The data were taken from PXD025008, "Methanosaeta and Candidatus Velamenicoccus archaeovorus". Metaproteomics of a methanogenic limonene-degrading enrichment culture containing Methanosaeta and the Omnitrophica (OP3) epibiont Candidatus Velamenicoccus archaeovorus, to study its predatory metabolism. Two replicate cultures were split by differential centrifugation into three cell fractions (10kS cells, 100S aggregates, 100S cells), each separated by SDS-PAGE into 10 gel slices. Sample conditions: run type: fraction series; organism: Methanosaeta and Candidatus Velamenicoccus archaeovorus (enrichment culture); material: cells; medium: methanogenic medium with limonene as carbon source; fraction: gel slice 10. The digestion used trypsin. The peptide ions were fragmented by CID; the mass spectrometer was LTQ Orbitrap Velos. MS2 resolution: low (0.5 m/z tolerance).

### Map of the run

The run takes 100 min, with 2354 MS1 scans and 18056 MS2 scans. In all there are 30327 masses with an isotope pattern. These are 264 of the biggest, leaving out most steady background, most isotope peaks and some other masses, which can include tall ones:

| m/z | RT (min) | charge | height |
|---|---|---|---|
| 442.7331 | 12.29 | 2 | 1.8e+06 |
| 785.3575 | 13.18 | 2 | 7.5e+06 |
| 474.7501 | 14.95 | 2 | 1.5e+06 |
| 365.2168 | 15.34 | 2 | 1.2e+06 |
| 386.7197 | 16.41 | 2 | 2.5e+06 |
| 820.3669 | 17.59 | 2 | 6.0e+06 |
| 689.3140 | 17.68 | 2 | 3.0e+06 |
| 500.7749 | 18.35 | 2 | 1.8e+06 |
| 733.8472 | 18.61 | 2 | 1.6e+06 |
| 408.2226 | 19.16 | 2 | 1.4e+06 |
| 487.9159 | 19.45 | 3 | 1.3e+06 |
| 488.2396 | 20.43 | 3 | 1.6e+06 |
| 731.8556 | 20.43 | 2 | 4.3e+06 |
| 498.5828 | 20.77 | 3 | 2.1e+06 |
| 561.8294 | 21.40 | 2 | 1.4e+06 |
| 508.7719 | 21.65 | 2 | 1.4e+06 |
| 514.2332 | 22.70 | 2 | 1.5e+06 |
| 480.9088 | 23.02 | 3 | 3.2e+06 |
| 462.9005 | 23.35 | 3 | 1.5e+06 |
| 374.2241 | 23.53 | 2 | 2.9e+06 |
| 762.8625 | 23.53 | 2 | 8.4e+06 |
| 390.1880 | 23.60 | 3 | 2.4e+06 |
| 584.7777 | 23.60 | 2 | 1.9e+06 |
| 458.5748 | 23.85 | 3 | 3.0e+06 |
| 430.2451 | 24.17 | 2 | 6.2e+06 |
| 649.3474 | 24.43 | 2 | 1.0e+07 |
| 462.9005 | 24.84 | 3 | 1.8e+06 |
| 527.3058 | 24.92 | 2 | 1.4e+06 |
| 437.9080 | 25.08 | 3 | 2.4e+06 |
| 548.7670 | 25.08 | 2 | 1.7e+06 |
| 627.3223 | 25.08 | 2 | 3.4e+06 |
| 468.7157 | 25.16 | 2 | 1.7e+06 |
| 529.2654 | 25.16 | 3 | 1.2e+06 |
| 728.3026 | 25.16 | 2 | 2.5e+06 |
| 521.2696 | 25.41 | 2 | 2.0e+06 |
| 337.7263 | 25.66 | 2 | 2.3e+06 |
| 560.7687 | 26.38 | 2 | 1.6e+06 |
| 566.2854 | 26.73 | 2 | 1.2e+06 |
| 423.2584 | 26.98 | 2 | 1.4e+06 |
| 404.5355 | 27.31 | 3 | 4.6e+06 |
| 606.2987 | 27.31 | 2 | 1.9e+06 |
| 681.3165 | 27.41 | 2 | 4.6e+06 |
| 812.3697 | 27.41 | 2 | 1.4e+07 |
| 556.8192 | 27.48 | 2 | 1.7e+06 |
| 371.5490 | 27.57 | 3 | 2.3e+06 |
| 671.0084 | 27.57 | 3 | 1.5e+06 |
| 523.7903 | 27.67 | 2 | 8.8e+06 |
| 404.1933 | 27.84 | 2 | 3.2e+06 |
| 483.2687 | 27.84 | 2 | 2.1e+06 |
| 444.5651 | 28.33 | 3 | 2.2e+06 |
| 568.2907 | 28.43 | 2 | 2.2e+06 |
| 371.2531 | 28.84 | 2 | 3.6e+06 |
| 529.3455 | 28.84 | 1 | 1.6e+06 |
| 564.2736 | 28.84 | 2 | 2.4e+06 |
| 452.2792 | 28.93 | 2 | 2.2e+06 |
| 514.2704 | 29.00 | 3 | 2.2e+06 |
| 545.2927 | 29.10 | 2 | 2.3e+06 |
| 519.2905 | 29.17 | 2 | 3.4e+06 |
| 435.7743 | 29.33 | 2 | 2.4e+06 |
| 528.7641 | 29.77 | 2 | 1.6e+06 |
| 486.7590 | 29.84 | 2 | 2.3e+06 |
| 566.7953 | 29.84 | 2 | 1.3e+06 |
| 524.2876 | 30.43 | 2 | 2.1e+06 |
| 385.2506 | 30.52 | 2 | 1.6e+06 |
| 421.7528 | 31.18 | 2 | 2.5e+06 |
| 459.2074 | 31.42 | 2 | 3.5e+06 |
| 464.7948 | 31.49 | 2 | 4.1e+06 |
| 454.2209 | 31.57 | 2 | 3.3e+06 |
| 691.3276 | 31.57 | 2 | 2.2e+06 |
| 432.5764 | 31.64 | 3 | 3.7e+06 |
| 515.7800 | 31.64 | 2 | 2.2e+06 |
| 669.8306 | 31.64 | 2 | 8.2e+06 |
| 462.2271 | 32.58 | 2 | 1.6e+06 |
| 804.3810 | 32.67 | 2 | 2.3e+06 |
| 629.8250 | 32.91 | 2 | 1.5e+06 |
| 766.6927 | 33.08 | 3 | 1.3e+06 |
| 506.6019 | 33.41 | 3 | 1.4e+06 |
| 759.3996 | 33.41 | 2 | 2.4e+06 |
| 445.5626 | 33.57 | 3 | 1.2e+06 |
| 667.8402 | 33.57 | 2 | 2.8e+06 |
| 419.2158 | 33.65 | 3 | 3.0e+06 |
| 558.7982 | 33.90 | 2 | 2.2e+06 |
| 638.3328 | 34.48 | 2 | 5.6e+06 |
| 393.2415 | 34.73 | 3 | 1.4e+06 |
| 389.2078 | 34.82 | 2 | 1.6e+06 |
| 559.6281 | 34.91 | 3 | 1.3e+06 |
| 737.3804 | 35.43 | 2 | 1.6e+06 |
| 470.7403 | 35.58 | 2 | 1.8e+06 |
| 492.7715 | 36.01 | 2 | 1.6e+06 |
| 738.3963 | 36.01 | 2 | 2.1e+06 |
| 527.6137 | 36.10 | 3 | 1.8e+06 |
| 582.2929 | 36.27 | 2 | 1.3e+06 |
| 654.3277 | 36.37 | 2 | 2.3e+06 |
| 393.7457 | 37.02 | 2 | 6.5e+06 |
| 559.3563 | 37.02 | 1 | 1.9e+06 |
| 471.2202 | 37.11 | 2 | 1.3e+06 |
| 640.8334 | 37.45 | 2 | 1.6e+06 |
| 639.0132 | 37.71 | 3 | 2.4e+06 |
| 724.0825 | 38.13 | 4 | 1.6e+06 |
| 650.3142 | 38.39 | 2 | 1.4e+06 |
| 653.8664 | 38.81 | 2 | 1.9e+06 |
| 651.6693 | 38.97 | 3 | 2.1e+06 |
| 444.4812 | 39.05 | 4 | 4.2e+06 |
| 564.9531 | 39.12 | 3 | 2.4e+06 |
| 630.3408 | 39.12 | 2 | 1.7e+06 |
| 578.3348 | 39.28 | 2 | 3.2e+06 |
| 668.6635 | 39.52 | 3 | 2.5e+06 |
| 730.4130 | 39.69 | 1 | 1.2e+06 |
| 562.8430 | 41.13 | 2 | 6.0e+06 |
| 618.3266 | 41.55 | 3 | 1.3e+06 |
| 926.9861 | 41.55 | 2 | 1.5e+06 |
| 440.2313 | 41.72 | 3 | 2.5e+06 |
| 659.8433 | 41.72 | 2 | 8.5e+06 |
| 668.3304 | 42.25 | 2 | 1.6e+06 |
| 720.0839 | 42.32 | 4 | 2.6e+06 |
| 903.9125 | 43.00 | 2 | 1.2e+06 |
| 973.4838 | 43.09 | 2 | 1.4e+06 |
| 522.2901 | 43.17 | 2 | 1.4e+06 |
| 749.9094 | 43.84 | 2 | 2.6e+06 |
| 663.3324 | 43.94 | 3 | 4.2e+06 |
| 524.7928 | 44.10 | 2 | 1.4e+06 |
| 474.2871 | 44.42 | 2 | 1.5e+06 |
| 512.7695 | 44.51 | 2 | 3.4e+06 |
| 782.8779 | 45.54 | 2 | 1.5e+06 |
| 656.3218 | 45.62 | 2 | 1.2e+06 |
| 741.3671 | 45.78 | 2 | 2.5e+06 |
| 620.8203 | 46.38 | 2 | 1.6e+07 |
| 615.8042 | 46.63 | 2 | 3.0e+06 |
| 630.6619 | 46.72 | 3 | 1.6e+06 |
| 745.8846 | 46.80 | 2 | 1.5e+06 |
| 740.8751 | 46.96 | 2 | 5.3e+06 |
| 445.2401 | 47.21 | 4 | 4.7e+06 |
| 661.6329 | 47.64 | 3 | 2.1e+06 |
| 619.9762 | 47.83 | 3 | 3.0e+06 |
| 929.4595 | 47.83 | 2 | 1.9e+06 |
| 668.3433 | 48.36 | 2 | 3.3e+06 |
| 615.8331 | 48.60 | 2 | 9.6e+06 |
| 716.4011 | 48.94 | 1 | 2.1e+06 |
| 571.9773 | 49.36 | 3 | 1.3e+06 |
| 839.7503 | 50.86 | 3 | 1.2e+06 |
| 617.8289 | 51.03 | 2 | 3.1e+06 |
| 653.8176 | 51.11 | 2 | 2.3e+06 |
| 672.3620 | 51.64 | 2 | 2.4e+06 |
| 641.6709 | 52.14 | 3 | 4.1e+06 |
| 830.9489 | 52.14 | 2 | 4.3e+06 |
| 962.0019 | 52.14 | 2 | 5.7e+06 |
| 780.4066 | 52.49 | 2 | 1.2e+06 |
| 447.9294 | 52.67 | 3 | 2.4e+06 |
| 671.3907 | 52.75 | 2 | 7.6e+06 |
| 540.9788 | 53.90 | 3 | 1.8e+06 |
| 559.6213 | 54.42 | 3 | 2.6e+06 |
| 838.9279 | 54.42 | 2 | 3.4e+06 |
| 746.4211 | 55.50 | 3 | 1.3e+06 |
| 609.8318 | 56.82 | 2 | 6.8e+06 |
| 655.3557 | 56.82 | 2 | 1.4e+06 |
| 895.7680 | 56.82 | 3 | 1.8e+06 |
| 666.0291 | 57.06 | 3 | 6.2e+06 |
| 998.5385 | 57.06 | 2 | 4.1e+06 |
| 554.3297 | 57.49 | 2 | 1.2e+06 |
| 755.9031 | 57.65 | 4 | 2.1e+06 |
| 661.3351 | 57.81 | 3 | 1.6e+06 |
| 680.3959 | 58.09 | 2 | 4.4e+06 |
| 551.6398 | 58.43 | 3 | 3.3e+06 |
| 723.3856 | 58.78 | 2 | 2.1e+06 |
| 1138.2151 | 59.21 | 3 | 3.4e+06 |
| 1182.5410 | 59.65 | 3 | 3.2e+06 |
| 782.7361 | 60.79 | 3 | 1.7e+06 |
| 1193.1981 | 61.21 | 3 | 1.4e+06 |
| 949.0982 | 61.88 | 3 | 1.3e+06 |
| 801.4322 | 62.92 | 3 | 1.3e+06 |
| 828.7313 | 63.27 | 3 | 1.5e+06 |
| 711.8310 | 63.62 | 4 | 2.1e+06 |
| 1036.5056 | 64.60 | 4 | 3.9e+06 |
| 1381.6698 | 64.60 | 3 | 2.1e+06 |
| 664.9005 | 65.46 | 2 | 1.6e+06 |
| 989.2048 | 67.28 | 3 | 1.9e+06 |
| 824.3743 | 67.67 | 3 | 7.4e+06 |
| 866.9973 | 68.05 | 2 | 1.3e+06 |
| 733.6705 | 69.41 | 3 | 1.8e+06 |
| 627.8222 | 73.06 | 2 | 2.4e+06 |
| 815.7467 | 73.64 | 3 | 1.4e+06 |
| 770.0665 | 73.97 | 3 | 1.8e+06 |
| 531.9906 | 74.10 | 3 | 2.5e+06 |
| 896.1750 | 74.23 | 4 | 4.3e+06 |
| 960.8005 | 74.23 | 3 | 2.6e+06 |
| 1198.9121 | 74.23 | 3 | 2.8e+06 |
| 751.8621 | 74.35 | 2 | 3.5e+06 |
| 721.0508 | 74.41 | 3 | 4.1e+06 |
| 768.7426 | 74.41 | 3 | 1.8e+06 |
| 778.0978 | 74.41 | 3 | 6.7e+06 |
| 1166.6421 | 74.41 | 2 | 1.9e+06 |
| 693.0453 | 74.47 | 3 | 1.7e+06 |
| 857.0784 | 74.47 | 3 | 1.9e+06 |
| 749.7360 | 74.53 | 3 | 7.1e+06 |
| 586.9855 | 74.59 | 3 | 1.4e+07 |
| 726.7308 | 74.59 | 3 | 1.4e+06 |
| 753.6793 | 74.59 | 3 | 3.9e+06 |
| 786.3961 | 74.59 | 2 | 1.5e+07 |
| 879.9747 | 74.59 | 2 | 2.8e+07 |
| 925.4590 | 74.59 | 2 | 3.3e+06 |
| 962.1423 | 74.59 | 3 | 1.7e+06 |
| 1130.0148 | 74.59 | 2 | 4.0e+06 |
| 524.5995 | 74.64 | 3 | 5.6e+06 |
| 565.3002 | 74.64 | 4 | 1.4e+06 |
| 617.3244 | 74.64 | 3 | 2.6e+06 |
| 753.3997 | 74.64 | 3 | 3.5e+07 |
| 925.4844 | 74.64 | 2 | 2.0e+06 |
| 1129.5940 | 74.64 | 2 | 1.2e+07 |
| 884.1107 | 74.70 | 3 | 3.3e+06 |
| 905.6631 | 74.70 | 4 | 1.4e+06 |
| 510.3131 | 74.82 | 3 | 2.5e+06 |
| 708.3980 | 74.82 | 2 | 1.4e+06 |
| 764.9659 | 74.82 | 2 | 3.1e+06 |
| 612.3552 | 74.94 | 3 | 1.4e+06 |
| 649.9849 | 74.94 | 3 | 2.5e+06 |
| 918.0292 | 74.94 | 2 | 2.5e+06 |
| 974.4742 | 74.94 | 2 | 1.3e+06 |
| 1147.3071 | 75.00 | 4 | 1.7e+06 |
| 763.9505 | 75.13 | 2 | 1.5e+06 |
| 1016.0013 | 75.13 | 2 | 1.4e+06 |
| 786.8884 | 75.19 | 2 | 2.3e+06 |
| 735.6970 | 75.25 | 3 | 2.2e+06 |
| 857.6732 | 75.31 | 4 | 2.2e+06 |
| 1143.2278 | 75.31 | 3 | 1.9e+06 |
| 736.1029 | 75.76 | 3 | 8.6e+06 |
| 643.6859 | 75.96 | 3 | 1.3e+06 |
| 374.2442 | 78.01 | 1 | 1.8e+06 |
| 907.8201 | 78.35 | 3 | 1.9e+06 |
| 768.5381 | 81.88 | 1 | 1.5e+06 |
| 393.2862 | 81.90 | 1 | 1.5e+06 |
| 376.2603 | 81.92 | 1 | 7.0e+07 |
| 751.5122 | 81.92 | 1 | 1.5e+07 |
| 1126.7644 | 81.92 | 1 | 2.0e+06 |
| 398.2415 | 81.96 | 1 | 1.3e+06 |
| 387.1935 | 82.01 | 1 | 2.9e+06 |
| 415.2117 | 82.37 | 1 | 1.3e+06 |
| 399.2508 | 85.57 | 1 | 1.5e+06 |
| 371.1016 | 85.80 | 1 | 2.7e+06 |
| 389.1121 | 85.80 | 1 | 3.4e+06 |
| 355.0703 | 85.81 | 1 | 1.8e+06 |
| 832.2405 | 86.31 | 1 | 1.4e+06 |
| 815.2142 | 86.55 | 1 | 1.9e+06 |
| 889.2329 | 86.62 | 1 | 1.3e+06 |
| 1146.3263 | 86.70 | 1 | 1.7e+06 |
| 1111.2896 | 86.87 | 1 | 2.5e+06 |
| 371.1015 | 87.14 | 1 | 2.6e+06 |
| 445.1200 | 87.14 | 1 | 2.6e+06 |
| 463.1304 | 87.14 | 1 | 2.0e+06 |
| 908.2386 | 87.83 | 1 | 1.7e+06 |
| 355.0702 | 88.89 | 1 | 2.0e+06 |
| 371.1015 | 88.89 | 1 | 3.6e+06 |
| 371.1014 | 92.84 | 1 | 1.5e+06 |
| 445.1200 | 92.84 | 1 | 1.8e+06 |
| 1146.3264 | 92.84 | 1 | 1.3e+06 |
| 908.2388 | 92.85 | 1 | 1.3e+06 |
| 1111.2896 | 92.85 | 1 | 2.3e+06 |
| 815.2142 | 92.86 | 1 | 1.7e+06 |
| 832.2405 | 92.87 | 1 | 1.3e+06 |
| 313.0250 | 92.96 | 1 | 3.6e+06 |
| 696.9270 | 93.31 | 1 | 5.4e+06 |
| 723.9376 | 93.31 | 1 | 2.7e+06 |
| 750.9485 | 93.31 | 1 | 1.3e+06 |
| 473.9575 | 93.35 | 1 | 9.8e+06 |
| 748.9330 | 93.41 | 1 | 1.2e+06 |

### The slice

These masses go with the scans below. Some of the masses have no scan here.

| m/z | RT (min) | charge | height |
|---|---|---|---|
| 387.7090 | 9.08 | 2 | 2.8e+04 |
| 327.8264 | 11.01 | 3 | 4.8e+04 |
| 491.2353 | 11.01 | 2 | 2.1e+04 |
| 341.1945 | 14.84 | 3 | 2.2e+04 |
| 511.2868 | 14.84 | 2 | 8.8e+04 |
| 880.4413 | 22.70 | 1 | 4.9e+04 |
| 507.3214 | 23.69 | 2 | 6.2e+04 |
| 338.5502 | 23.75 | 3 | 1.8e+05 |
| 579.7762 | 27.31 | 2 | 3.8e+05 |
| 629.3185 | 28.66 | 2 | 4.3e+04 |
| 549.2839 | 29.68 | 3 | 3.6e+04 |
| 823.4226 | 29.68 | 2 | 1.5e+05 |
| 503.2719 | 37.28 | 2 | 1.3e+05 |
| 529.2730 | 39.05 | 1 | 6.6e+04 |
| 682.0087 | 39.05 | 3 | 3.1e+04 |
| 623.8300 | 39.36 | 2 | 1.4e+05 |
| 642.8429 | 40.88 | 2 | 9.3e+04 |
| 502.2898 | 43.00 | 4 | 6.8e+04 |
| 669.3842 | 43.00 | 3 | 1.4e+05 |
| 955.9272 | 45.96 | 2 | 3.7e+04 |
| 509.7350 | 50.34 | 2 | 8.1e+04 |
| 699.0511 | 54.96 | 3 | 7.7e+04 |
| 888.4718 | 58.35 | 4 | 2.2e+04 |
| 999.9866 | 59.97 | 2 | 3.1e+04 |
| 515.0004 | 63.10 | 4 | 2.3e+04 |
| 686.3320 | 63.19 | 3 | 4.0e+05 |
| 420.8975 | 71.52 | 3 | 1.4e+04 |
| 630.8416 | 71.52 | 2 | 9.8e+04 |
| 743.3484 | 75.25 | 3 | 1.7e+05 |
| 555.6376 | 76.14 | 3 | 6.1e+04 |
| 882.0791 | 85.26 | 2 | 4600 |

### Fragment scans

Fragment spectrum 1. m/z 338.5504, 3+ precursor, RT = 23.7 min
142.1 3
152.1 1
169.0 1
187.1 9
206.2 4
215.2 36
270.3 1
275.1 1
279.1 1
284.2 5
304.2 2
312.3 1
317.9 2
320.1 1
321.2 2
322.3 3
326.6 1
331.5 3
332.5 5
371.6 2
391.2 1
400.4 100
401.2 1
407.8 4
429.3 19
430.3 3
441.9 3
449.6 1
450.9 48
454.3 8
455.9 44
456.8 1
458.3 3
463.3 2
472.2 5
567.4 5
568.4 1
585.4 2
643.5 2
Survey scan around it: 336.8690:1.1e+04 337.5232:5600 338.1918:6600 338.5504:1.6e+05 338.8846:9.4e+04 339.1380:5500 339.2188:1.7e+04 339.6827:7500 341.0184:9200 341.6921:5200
Peptide candidates:
#1 LTGVTLPGKK, probability 0.99
Peak annotations:
  429.3 y4
  322.3 y6^2
  400.4 y8^2
  450.9 y9^2
  215.2 b2
  472.2 b5
  441.9 y9-H2O^2
  454.3 b5-H2O
  567.4 b6-H2O
  284.2 b6-H2O^2
  187.1 a2
  430.3 y4+i
  568.4 b6-H2O+i

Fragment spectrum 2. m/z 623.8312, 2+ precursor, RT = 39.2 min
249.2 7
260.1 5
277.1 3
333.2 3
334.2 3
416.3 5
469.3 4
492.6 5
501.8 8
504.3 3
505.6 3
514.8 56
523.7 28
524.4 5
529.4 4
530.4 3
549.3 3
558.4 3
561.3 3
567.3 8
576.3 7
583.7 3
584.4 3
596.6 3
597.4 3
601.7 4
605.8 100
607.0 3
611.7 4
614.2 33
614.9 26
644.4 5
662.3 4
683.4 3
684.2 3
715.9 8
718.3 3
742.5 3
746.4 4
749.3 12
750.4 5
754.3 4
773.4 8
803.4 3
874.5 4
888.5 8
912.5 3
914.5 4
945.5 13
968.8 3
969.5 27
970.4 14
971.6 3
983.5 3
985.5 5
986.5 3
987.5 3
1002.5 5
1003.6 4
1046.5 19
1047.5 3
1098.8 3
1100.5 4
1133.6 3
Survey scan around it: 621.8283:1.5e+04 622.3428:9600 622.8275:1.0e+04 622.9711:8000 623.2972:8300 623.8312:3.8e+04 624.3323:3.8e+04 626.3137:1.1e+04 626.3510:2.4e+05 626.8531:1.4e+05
Peptide candidates:
#1 LSTGDEDLGVIK, probability 0.99
Peak annotations:
  416.3 y4
  529.4 y5
  644.4 y6
  773.4 y7
  888.5 y8
  945.5 y9
  1046.5 y10
  523.7 y10^2
  1133.6 y11
  567.3 y11^2
  718.3 b7
  987.5 b10
  1100.5 b11
  514.8 y10-H2O^2
  969.5 b10-H2O
  803.4 a8
  970.4 b10-H2O+i
  1047.5 y10+i

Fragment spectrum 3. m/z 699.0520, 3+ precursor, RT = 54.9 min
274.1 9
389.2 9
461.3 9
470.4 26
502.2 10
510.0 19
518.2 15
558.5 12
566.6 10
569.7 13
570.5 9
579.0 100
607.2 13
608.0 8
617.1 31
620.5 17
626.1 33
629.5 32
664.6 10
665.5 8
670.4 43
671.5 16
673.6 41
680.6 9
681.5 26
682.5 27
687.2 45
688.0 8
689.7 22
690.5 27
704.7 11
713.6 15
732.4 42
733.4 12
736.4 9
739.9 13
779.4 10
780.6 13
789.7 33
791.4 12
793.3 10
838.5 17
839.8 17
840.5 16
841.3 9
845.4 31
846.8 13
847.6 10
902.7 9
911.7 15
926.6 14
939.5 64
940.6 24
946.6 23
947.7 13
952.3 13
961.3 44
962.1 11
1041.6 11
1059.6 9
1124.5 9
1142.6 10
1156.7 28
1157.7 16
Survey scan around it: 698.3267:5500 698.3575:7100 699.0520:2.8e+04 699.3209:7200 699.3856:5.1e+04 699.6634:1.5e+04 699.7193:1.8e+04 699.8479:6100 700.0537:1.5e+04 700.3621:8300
Peptide candidates:
#1 RIASIEPATPLTLDVDEVR, probability 0.99
Peak annotations:
  274.1 y2
  518.2 y4
  732.4 y6
  845.4 y7
  946.6 y8
  1059.6 y9
  1156.7 y10
  579.0 y10^2
  629.5 y11^2
  713.6 y13^2
  670.4 b6
  838.5 b8
  939.5 b9
  470.4 b9^2
  626.1 b12^2
  682.5 b13^2
  739.9 b14^2
  789.7 b15^2
  911.7 b17^2
  961.3 b18^2
  461.3 b9-H2O^2
  673.6 b13-H2O^2
  780.6 b15-H2O^2
  671.5 b6+i
  733.4 y6+i
  940.6 b9+i
  947.7 y8+i
  1157.7 y10+i

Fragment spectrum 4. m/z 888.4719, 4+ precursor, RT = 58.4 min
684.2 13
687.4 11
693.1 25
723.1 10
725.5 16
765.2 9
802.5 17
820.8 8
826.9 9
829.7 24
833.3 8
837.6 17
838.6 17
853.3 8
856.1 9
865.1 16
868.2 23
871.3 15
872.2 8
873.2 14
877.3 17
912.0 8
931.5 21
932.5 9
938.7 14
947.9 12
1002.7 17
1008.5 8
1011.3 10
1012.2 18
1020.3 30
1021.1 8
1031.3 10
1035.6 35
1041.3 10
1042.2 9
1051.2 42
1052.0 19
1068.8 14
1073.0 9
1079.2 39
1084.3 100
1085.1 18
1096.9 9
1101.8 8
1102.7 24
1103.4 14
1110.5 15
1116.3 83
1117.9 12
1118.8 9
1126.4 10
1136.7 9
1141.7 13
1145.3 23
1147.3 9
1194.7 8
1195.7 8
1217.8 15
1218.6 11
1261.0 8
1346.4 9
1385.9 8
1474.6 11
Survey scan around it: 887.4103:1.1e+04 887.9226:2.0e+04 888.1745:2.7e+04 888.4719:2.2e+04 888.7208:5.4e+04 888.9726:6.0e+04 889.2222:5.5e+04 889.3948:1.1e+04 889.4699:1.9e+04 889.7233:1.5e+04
Peptide candidates:
#1 RIVATGSGSPVAYGVLEAM[Oxidation]YKPGISVEDGTVLAAR, probability 0.99
Peak annotations:
  687.4 y7
  802.5 y8
  931.5 y9
  693.1 y14^2
  912.0 y17^2
  1012.2 y19^2
  1068.8 y20^2
  865.1 b18^2
  1020.3 b20^2
  1084.3 b21^2
  1217.8 b24^2
  1261.0 b25^2
  1079.2 b32^3
  820.8 b17-H2O^2
  938.7 b19^2 or y18-H2O^2
  932.5 y9+i

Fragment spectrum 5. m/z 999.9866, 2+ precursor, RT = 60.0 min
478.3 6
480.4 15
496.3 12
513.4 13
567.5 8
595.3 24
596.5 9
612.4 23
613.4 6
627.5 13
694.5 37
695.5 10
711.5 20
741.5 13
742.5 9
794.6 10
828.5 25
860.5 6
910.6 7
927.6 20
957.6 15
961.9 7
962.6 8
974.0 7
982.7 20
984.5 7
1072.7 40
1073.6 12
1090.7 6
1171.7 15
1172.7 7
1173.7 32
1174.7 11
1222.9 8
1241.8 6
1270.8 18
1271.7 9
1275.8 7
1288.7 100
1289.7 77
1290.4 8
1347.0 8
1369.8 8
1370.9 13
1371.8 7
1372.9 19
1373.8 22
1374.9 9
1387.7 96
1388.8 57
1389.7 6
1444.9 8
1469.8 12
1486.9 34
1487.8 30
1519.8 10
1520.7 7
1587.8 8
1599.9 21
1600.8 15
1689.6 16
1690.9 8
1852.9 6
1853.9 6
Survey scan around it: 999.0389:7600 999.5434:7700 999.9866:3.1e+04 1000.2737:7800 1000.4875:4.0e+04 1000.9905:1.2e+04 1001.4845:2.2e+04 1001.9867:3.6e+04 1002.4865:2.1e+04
Peptide candidates:
#1 GNEVLVVDTDESNFGLYK, probability 0.99
Peak annotations:
  480.4 y4
  627.5 y5
  741.5 y6
  828.5 y7
  957.6 y8
  1072.7 y9
  1173.7 y10
  1288.7 y11
  1387.7 y12
  1486.9 y13
  1599.9 y14
  513.4 b5
  612.4 b6
  711.5 b7
  927.6 b9
  1171.7 b11
  1519.8 b14
  1852.9 b17
  1270.8 y11-H2O
  1369.8 y12-H2O
  1469.8 y13-NH3
  962.6 y17-H2O^2
  496.3 b5-NH3
  595.3 b6-NH3
  910.6 b9-NH3
  1241.8 b12-NH3
  694.5 b7-NH3 or y12^2
  596.5 b6-NH3+i
  613.4 b6+i
  1073.6 y9+i
  1172.7 b11+i
  1174.7 y10+i
  1289.7 y11+i
  1388.8 y12+i
  1487.8 y13+i
  1520.7 b14+i
  1600.8 y14+i
  1853.9 b17+i

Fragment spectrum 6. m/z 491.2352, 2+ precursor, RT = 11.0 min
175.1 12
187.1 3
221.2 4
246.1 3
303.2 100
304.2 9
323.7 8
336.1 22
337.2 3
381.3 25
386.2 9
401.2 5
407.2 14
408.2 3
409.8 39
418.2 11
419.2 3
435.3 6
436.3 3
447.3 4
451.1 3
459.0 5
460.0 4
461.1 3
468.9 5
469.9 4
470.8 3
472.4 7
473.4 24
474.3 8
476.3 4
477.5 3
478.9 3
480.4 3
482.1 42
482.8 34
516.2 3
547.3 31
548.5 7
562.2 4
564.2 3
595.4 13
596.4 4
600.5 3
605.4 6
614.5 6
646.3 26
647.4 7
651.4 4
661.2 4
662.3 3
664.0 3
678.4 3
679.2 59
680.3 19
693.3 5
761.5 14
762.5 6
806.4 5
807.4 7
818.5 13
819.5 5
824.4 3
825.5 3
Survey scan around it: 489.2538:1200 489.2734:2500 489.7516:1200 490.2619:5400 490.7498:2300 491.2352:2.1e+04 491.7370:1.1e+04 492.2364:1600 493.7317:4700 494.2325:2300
Peptide candidates:
#1 YGDVEDKR, probability 0.99
Peak annotations:
  175.1 y1
  303.2 y2
  418.2 y3
  547.3 y4
  646.3 y5
  761.5 y6
  381.3 y6^2
  818.5 y7
  409.8 y7^2
  221.2 b2
  336.1 b3
  435.3 b4
  564.2 b5
  679.2 b6
  807.4 b7
  661.2 b6-H2O
  407.2 a4
  482.1 parent-H2O^2
  419.2 y3+i
  548.5 y4+i
  647.4 y5+i
  680.3 b6+i
  762.5 y6+i
  819.5 y7+i

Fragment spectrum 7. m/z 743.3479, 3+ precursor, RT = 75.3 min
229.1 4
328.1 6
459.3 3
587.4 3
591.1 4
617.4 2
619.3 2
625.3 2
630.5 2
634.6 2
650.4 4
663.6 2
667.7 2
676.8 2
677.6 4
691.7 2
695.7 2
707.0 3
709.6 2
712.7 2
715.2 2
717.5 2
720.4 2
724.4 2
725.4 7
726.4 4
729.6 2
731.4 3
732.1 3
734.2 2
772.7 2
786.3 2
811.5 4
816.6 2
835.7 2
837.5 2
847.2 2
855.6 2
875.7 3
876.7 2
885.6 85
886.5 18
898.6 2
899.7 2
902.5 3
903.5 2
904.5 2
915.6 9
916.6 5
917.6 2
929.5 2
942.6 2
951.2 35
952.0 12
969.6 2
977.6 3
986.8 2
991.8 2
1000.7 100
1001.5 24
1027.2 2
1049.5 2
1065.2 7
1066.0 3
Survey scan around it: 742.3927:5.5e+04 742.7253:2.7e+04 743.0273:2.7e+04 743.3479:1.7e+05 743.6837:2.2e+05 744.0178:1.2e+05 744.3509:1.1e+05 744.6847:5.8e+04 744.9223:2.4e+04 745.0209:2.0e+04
Peptide candidates:
#1 VEVMPEMIGHFFGEFAMTR, probability 0.99
Peak annotations:
  625.3 y5
  811.5 y7
  650.4 y11^2
  707.0 y12^2
  885.6 y15^2
  951.2 y16^2
  1000.7 y17^2
  1065.2 y18^2
  229.1 b2
  328.1 b3
  459.3 b4

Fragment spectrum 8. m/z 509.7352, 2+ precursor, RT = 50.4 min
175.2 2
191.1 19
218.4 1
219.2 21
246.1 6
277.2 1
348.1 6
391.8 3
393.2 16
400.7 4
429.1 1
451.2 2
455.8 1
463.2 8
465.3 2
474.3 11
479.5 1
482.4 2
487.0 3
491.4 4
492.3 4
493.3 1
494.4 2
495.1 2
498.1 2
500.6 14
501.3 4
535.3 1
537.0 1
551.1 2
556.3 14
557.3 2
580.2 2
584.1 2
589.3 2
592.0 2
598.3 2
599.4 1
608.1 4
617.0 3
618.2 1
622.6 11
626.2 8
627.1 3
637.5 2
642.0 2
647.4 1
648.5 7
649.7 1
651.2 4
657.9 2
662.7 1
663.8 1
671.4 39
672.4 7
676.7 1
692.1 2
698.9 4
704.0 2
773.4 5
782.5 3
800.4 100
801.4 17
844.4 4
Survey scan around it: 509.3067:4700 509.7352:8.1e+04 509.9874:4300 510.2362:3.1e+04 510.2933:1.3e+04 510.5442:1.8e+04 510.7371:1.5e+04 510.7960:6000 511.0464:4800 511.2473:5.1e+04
Peptide candidates:
#1 AFEDYFAR, probability 0.99
Peak annotations:
  175.2 y1
  246.1 y2
  393.2 y3
  556.3 y4
  671.4 y5
  800.4 y6
  400.7 y6^2
  474.3 y7^2
  219.2 b2
  348.1 b3
  463.2 b4
  626.2 b5
  773.4 b6
  844.4 b7
  782.5 y6-H2O
  191.1 a2
  598.3 a5
  500.6 parent-H2O^2
  557.3 y4+i
  627.1 b5+i
  672.4 y5+i
  801.4 y6+i

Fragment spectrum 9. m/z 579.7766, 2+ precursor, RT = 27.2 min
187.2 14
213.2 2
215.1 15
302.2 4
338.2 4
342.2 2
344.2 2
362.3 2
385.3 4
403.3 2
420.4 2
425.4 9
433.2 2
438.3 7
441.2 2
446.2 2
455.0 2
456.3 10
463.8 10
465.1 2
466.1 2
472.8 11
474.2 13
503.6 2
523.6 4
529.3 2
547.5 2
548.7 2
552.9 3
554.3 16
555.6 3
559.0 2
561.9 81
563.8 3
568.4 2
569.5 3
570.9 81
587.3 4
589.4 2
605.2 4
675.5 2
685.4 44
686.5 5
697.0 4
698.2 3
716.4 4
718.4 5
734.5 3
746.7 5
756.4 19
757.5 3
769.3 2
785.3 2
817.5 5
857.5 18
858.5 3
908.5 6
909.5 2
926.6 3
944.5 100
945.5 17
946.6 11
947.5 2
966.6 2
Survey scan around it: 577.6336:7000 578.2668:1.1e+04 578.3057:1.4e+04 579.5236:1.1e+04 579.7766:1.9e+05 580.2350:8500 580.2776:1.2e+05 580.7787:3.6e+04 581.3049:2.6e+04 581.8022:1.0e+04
Peptide candidates:
#1 TLSTAMESYR, probability 0.99
Peak annotations:
  338.2 y2
  425.4 y3
  554.3 y4
  685.4 y5
  756.4 y6
  857.5 y7
  944.5 y8
  472.8 y8^2
  215.1 b2
  302.2 b3
  403.3 b4
  474.2 b5
  734.5 b7
  463.8 y8-H2O^2
  385.3 b4-H2O
  456.3 b5-H2O
  587.3 b6-H2O
  716.4 b7-H2O
  187.2 a2
  570.9 parent-H2O^2
  686.5 y5+i
  757.5 y6+i
  858.5 y7+i
  945.5 y8+i

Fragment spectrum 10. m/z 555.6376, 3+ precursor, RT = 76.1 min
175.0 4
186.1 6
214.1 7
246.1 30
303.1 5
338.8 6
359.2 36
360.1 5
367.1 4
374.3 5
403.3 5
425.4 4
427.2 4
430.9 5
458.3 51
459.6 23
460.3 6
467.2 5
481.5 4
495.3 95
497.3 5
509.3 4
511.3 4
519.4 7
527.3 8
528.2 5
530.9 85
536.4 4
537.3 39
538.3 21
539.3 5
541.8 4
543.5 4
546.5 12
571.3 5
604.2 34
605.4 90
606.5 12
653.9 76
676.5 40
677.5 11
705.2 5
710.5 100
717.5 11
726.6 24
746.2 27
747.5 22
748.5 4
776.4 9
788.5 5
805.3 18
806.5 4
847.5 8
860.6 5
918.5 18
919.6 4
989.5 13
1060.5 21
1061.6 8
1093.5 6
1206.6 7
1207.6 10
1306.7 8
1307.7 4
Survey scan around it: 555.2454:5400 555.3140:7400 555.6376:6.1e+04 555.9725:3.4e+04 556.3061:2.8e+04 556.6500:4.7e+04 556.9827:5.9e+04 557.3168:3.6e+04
Peptide candidates:
#1 NVDEIYALAAFVLAR, probability 0.99
Peak annotations:
  175.0 y1
  246.1 y2
  359.2 y3
  458.3 y4
  605.4 y5
  676.5 y6
  338.8 y6^2
  747.5 y7
  374.3 y7^2
  860.6 y8
  430.9 y8^2
  726.6 y13^2
  214.1 b2
  571.3 b5
  805.3 b7
  403.3 b7^2
  918.5 b8
  989.5 b9
  495.3 b9^2
  1060.5 b10
  530.9 b10^2
  1207.6 b11
  1306.7 b12
  653.9 b12^2
  710.5 b13^2
  746.2 b14^2
  717.5 y13-H2O^2
  186.1 a2
  604.2 b11^2 or y11^2
  360.1 y3+i
  606.5 y5+i
  677.5 y6+i
  748.5 y7+i
  806.5 b7+i
  919.6 b8+i
  1061.6 b10+i
  1307.7 b12+i

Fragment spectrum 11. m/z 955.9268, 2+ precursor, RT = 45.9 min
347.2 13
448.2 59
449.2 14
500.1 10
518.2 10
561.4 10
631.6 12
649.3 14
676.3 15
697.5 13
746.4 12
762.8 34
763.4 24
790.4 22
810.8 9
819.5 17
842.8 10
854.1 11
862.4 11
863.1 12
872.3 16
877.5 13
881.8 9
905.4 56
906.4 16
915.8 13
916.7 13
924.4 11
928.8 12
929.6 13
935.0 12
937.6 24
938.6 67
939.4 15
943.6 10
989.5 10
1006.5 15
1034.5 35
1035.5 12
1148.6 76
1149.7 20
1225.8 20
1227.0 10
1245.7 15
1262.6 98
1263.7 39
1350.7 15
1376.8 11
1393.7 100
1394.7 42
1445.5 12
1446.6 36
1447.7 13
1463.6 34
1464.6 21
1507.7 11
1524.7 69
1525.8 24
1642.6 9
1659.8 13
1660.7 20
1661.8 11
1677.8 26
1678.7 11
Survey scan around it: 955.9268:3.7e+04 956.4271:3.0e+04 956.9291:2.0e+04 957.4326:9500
Peptide candidates:
#1 ADSIMMNNEDNDITLSK, probability 0.99
Peak annotations:
  347.2 y3
  448.2 y4
  561.4 y5
  676.3 y6
  790.4 y7
  905.4 y8
  1034.5 y9
  1148.6 y10
  1262.6 y11
  1393.7 y12
  697.5 y12^2
  1524.7 y13
  762.8 y13^2
  819.5 y14^2
  863.1 y15^2
  518.2 b5
  649.3 b6
  763.4 b7
  877.5 b8
  1006.5 b9
  1350.7 b12
  1463.6 b13
  1677.8 b15
  1507.7 y13-NH3
  500.1 b5-H2O
  746.4 b7-NH3
  989.5 b9-NH3
  1445.5 b13-H2O
  1446.6 b13-NH3
  1659.8 b15-H2O
  1660.7 b15-NH3
  449.2 y4+i
  906.4 y8+i
  1035.5 y9+i
  1149.7 y10+i
  1263.7 y11+i
  1394.7 y12+i
  1447.7 b13-NH3+i
  1464.6 b13+i
  1525.8 y13+i
  1661.8 b15-NH3+i
  1678.7 b15+i

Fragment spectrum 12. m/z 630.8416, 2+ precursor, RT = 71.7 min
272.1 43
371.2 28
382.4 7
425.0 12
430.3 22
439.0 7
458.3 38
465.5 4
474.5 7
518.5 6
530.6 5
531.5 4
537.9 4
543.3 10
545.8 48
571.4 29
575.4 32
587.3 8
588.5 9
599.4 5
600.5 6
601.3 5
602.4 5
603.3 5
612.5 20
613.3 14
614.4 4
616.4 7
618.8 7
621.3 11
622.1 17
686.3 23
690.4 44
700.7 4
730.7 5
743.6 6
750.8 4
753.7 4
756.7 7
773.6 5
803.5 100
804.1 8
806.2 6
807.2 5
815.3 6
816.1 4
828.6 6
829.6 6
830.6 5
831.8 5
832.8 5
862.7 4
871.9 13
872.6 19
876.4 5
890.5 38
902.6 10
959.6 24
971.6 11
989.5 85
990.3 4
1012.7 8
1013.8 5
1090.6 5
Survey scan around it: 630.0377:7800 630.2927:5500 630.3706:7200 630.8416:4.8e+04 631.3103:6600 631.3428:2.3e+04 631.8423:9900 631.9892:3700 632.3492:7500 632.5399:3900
Peptide candidates:
#1 GIMGVIDGFVPR, probability 0.99
Peak annotations:
  272.1 y2
  371.2 y3
  575.4 y5
  690.4 y6
  803.5 y7
  902.6 y8
  959.6 y9
  1090.6 y10
  545.8 y10^2
  458.3 b5
  571.4 b6
  686.3 b7
  890.5 b9
  989.5 b10
  872.6 b9-H2O
  971.6 b10-H2O
  430.3 a5
  622.1 parent-H2O^2
  990.3 b10+i

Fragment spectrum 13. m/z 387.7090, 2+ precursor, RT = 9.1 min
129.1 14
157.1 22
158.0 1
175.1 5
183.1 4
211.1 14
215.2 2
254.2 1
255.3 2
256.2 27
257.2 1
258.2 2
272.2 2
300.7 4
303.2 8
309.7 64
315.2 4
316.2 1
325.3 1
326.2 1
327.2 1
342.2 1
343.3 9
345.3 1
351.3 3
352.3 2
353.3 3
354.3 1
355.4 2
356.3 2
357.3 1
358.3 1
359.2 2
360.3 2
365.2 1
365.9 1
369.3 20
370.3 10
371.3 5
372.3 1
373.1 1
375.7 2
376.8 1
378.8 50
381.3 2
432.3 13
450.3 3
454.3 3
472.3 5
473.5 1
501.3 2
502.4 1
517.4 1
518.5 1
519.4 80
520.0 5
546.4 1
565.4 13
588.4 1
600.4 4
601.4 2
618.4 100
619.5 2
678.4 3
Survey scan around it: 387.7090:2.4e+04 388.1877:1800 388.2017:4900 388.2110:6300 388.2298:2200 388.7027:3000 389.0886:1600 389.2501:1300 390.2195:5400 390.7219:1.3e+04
Peptide candidates:
#1 GVVSEQR, probability 0.99
Peak annotations:
  175.1 y1
  303.2 y2
  432.3 y3
  519.4 y4
  618.4 y5
  309.7 y5^2
  157.1 b2
  256.2 b3
  343.3 b4
  472.3 b5
  454.3 b5-H2O
  129.1 a2
  315.2 a4
  378.8 parent-H2O^2
  619.5 y5+i

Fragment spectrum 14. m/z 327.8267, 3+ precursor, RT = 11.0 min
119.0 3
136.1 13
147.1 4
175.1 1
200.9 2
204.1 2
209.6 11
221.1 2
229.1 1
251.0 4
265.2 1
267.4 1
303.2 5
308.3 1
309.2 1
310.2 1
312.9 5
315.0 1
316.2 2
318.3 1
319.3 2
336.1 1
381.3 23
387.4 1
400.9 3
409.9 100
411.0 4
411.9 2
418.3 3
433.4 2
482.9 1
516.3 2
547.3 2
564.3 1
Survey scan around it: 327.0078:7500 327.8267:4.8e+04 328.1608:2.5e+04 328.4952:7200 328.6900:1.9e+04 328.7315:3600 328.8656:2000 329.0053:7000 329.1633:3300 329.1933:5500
The same neutral mass as scan 6, at another charge and at about the same time. The peaks in common include that scan's b2, y2, y3, y6^2 and y7^2.
Peptide candidates:
#1 YGDVEDKR, probability 0.99
Peak annotations:
  303.2 y2
  418.3 y3
  381.3 y6^2
  409.9 y7^2
  221.1 b2
  400.9 y7-H2O^2
  136.1 immonium Y

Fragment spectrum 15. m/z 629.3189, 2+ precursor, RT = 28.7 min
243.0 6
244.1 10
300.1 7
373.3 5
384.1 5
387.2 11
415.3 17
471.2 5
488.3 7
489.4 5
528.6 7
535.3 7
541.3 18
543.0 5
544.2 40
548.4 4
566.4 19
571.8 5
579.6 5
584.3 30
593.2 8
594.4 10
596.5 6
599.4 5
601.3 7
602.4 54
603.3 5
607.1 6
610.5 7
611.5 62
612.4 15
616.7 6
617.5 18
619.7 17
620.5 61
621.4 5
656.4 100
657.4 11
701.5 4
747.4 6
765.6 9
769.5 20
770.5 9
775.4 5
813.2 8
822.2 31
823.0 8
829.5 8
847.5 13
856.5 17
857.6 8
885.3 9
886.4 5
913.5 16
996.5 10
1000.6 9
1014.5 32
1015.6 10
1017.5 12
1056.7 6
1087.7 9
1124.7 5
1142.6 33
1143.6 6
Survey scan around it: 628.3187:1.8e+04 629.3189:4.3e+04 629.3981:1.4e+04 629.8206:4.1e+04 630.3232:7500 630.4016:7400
Peptide candidates:
#1 GLSSGSLPADEKP, probability 0.99
Peak annotations:
  244.1 y2
  373.3 y3
  488.3 y4
  656.4 y6
  769.5 y7
  856.5 y8
  913.5 y9
  1000.6 y10
  1087.7 y11
  544.2 y11^2
  602.4 b7
  885.3 b10
  1014.5 b11
  1142.6 b12
  541.3 y5-H2O
  584.3 b7-H2O
  996.5 b11-H2O
  1124.7 b12-H2O
  620.5 parent-H2O^2
  603.3 b7+i
  657.4 y6+i
  857.6 y8+i
  886.4 b10+i
  1015.6 b11+i
  1143.6 b12+i

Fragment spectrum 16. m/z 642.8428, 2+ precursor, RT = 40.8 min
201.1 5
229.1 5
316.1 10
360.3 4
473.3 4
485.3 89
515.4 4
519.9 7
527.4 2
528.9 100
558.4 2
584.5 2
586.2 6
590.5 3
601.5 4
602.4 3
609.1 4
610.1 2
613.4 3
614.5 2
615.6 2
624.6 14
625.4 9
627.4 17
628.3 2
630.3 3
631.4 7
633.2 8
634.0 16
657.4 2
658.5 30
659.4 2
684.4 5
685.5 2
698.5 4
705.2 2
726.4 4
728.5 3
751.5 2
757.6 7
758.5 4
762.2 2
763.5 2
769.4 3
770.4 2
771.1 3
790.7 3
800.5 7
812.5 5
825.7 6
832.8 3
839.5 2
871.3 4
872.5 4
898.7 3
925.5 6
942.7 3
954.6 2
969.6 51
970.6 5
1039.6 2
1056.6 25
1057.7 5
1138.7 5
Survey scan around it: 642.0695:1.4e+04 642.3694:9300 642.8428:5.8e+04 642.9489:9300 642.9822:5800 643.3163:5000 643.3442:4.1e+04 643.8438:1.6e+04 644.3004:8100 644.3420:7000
Peptide candidates:
#1 DISPDVGQINVK, probability 0.99
Peak annotations:
  360.3 y3
  473.3 y4
  601.5 y5
  658.5 y6
  757.6 y7
  969.6 y9
  485.3 y9^2
  1056.6 y10
  528.9 y10^2
  316.1 b3
  627.4 b6
  684.4 b7
  812.5 b8
  925.5 b9
  1138.7 b11
  584.5 y5-NH3
  201.1 a2
  634.0 parent-H2O^2
  628.3 b6+i
  659.4 y6+i
  685.5 b7+i
  758.5 y7+i
  970.6 y9+i
  1057.7 y10+i

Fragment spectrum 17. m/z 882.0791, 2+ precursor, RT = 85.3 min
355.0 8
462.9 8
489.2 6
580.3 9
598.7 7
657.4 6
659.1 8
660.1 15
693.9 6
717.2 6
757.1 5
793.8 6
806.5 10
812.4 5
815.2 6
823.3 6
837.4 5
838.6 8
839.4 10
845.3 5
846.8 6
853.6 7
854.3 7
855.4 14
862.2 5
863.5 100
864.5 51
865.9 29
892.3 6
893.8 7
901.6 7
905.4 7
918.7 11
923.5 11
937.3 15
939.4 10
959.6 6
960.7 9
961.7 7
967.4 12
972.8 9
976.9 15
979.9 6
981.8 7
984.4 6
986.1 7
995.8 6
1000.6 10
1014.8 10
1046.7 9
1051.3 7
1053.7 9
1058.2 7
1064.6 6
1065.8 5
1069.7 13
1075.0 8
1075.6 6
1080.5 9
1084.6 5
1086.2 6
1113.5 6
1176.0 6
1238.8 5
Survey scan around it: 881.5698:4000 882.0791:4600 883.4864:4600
Peptide candidates: no confident match

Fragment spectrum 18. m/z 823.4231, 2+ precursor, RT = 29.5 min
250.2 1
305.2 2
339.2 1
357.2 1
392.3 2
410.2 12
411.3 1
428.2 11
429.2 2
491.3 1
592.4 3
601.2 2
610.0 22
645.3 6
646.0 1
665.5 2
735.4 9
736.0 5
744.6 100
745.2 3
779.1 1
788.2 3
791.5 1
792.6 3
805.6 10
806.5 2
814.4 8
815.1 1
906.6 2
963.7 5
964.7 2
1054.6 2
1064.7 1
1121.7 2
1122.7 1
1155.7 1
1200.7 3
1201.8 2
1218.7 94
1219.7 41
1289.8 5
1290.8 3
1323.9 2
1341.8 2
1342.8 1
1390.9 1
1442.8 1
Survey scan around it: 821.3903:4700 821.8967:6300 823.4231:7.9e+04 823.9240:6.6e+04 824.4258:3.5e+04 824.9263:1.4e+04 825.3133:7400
Peptide candidates:
#1 ASPTAPGTGNSITSVTGK, probability 0.99
Peak annotations:
  592.4 y6
  792.6 y8
  963.7 y10
  1121.7 y12
  1218.7 y13
  610.0 y13^2
  1289.8 y14
  645.3 y14^2
  744.6 y16^2
  788.2 y17^2
  428.2 b5
  1054.6 b12
  1155.7 b13
  1341.8 b15
  1442.8 b16
  1200.7 y13-H2O
  735.4 y16-H2O^2
  410.2 b5-H2O
  814.4 parent-H2O^2
  411.3 b5-H2O+i
  429.2 b5+i
  964.7 y10+i
  1122.7 y12+i
  1219.7 y13+i
  1290.8 y14+i
  1342.8 b15+i

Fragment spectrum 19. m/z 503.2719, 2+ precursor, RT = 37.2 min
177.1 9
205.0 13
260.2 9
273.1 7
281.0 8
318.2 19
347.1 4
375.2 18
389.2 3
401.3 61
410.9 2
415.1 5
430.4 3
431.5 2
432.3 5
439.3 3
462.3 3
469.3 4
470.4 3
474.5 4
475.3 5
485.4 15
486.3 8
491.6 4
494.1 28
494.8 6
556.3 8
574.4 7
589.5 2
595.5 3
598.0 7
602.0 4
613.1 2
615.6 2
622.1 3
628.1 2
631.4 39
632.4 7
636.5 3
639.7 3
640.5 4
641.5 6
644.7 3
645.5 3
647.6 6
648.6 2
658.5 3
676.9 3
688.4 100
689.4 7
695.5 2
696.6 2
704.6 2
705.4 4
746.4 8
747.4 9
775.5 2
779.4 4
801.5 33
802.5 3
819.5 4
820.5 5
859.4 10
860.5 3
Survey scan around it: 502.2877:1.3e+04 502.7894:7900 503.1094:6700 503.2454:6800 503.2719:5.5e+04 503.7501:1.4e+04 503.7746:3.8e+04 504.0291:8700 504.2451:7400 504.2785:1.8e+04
Peptide candidates:
#1 GFLGGAQDLK, probability 0.99
Peak annotations:
  260.2 y2
  574.4 y5
  631.4 y6
  688.4 y7
  801.5 y8
  401.3 y8^2
  205.0 b2
  318.2 b3
  432.3 b5
  746.4 b8
  859.4 b9
  556.3 y5-H2O
  177.1 a2
  375.2 y3 or b4
  485.4 y4-H2O or b6-H2O
  494.1 parent-H2O^2
  632.4 y6+i
  689.4 y7+i
  802.5 y8+i
  860.5 b9+i

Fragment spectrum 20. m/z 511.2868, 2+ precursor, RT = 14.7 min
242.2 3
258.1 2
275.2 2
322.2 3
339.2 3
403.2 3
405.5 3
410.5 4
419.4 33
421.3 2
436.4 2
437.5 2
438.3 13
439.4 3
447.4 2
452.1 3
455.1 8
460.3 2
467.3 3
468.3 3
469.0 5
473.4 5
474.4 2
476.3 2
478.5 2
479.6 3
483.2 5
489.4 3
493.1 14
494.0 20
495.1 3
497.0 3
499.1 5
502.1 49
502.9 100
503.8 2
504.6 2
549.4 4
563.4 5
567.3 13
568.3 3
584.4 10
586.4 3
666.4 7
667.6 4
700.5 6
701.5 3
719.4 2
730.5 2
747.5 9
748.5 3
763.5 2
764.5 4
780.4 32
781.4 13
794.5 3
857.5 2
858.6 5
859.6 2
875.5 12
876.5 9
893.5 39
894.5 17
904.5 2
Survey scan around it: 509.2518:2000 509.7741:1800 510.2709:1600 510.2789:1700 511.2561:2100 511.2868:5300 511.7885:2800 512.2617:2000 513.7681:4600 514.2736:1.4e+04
Peptide candidates:
#1 KLNVEYQK, probability 0.99
Peak annotations:
  275.2 y2
  438.3 y3
  567.3 y4
  666.4 y5
  780.4 y6
  893.5 y7
  242.2 b2
  584.4 b5
  747.5 b6
  875.5 b7
  421.3 y3-NH3
  549.4 y4-H2O
  763.5 y6-NH3
  339.2 b3-NH3
  857.5 b7-H2O
  502.1 parent-H2O^2
  439.4 y3+i
  568.3 y4+i
  748.5 b6+i
  781.4 y6+i
  894.5 y7+i

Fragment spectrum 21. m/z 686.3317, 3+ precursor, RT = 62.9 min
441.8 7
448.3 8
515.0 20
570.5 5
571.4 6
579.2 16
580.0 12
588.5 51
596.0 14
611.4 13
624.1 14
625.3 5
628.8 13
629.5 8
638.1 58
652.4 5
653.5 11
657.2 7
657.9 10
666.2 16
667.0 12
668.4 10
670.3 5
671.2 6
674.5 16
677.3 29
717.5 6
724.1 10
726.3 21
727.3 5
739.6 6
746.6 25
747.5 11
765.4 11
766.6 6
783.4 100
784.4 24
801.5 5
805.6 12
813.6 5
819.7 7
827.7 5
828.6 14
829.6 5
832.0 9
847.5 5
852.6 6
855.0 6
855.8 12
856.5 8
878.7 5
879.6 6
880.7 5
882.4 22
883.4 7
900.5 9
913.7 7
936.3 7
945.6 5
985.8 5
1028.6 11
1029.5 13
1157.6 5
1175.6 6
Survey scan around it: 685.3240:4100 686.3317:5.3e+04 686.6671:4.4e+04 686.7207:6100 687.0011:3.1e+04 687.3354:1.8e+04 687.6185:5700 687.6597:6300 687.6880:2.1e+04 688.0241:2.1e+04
Peptide candidates:
#1 ETVKEDVVQFVGDYTDGR, probability 0.99
Peak annotations:
  448.3 y4
  611.4 y5
  726.3 y6
  783.4 y7
  882.4 y8
  1029.5 y9
  628.8 y11^2
  801.5 b7
  900.5 b8
  1028.6 b9
  515.0 b9^2
  1175.6 b10
  588.5 b10^2
  638.1 b11^2
  666.2 b12^2
  724.1 b13^2
  805.6 b14^2
  913.7 b16^2
  765.4 y7-H2O
  579.2 y10^2 or b10-H2O^2
  727.3 y6+i

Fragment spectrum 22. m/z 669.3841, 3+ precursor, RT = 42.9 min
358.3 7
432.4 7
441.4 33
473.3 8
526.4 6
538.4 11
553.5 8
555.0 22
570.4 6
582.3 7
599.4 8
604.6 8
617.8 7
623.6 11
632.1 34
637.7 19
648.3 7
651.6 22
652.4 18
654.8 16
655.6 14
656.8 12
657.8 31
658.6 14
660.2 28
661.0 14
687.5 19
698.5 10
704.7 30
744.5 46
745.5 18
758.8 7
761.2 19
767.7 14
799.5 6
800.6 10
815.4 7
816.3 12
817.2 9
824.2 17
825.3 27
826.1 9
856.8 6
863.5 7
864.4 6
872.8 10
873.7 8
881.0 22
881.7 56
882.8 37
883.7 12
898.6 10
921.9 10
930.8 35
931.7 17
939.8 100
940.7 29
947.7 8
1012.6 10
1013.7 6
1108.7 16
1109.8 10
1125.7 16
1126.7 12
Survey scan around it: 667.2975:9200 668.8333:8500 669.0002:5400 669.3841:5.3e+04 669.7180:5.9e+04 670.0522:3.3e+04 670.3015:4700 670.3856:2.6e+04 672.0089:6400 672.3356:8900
Peptide candidates:
#1 KNDQIVTVGGIHGTIINVK, probability 0.99
Peak annotations:
  473.3 y4
  687.5 y6
  744.5 y7
  881.7 y8
  441.4 y8^2
  526.4 y10^2
  1108.7 y11
  604.6 y12^2
  704.7 y14^2
  761.2 y15^2
  825.3 y16^2
  939.8 y18^2
  358.3 b3
  599.4 b5
  698.5 b6
  799.5 b7
  898.6 b8
  1012.6 b10
  1125.7 b11
  632.1 b12^2
  767.7 b15^2
  824.2 b16^2
  881.0 b17^2
  930.8 b18^2
  863.5 y8-H2O
  582.3 b5-NH3
  651.6 b13-H2O^2
  745.5 y7+i
  1013.7 b10+i
  1109.8 y11+i
  1126.7 b11+i

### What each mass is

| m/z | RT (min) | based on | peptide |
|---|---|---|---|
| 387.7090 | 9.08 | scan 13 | GVVSEQR |
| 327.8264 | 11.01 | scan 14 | YGDVEDKR |
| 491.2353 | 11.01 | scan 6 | YGDVEDKR |
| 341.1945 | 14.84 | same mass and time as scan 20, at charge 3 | KLNVEYQK |
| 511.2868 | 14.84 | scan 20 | KLNVEYQK |
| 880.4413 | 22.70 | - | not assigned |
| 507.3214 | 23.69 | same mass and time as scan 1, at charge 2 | LTGVTLPGKK |
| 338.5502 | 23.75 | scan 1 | LTGVTLPGKK |
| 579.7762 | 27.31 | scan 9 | TLSTAMESYR |
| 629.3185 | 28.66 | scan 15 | GLSSGSLPADEKP |
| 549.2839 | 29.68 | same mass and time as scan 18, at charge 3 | ASPTAPGTGNSITSVTGK |
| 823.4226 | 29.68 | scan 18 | ASPTAPGTGNSITSVTGK |
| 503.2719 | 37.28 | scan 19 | GFLGGAQDLK |
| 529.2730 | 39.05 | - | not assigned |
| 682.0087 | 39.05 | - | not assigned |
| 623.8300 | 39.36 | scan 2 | LSTGDEDLGVIK |
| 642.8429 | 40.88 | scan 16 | DISPDVGQINVK |
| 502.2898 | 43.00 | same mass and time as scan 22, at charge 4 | KNDQIVTVGGIHGTIINVK |
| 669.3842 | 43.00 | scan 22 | KNDQIVTVGGIHGTIINVK |
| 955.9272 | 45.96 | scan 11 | ADSIMMNNEDNDITLSK |
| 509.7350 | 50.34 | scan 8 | AFEDYFAR |
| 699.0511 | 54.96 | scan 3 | RIASIEPATPLTLDVDEVR |
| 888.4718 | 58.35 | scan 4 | RIVATGSGSPVAYGVLEAM[Oxidation]YKPGISVEDGTVLAAR |
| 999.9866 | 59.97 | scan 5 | GNEVLVVDTDESNFGLYK |
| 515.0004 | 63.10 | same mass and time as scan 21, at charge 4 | ETVKEDVVQFVGDYTDGR |
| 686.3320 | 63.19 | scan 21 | ETVKEDVVQFVGDYTDGR |
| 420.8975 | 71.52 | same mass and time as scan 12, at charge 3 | GIMGVIDGFVPR |
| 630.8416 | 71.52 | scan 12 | GIMGVIDGFVPR |
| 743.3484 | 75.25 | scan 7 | VEVMPEMIGHFFGEFAMTR |
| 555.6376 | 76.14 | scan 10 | NVDEIYALAAFVLAR |
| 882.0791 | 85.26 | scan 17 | not assigned |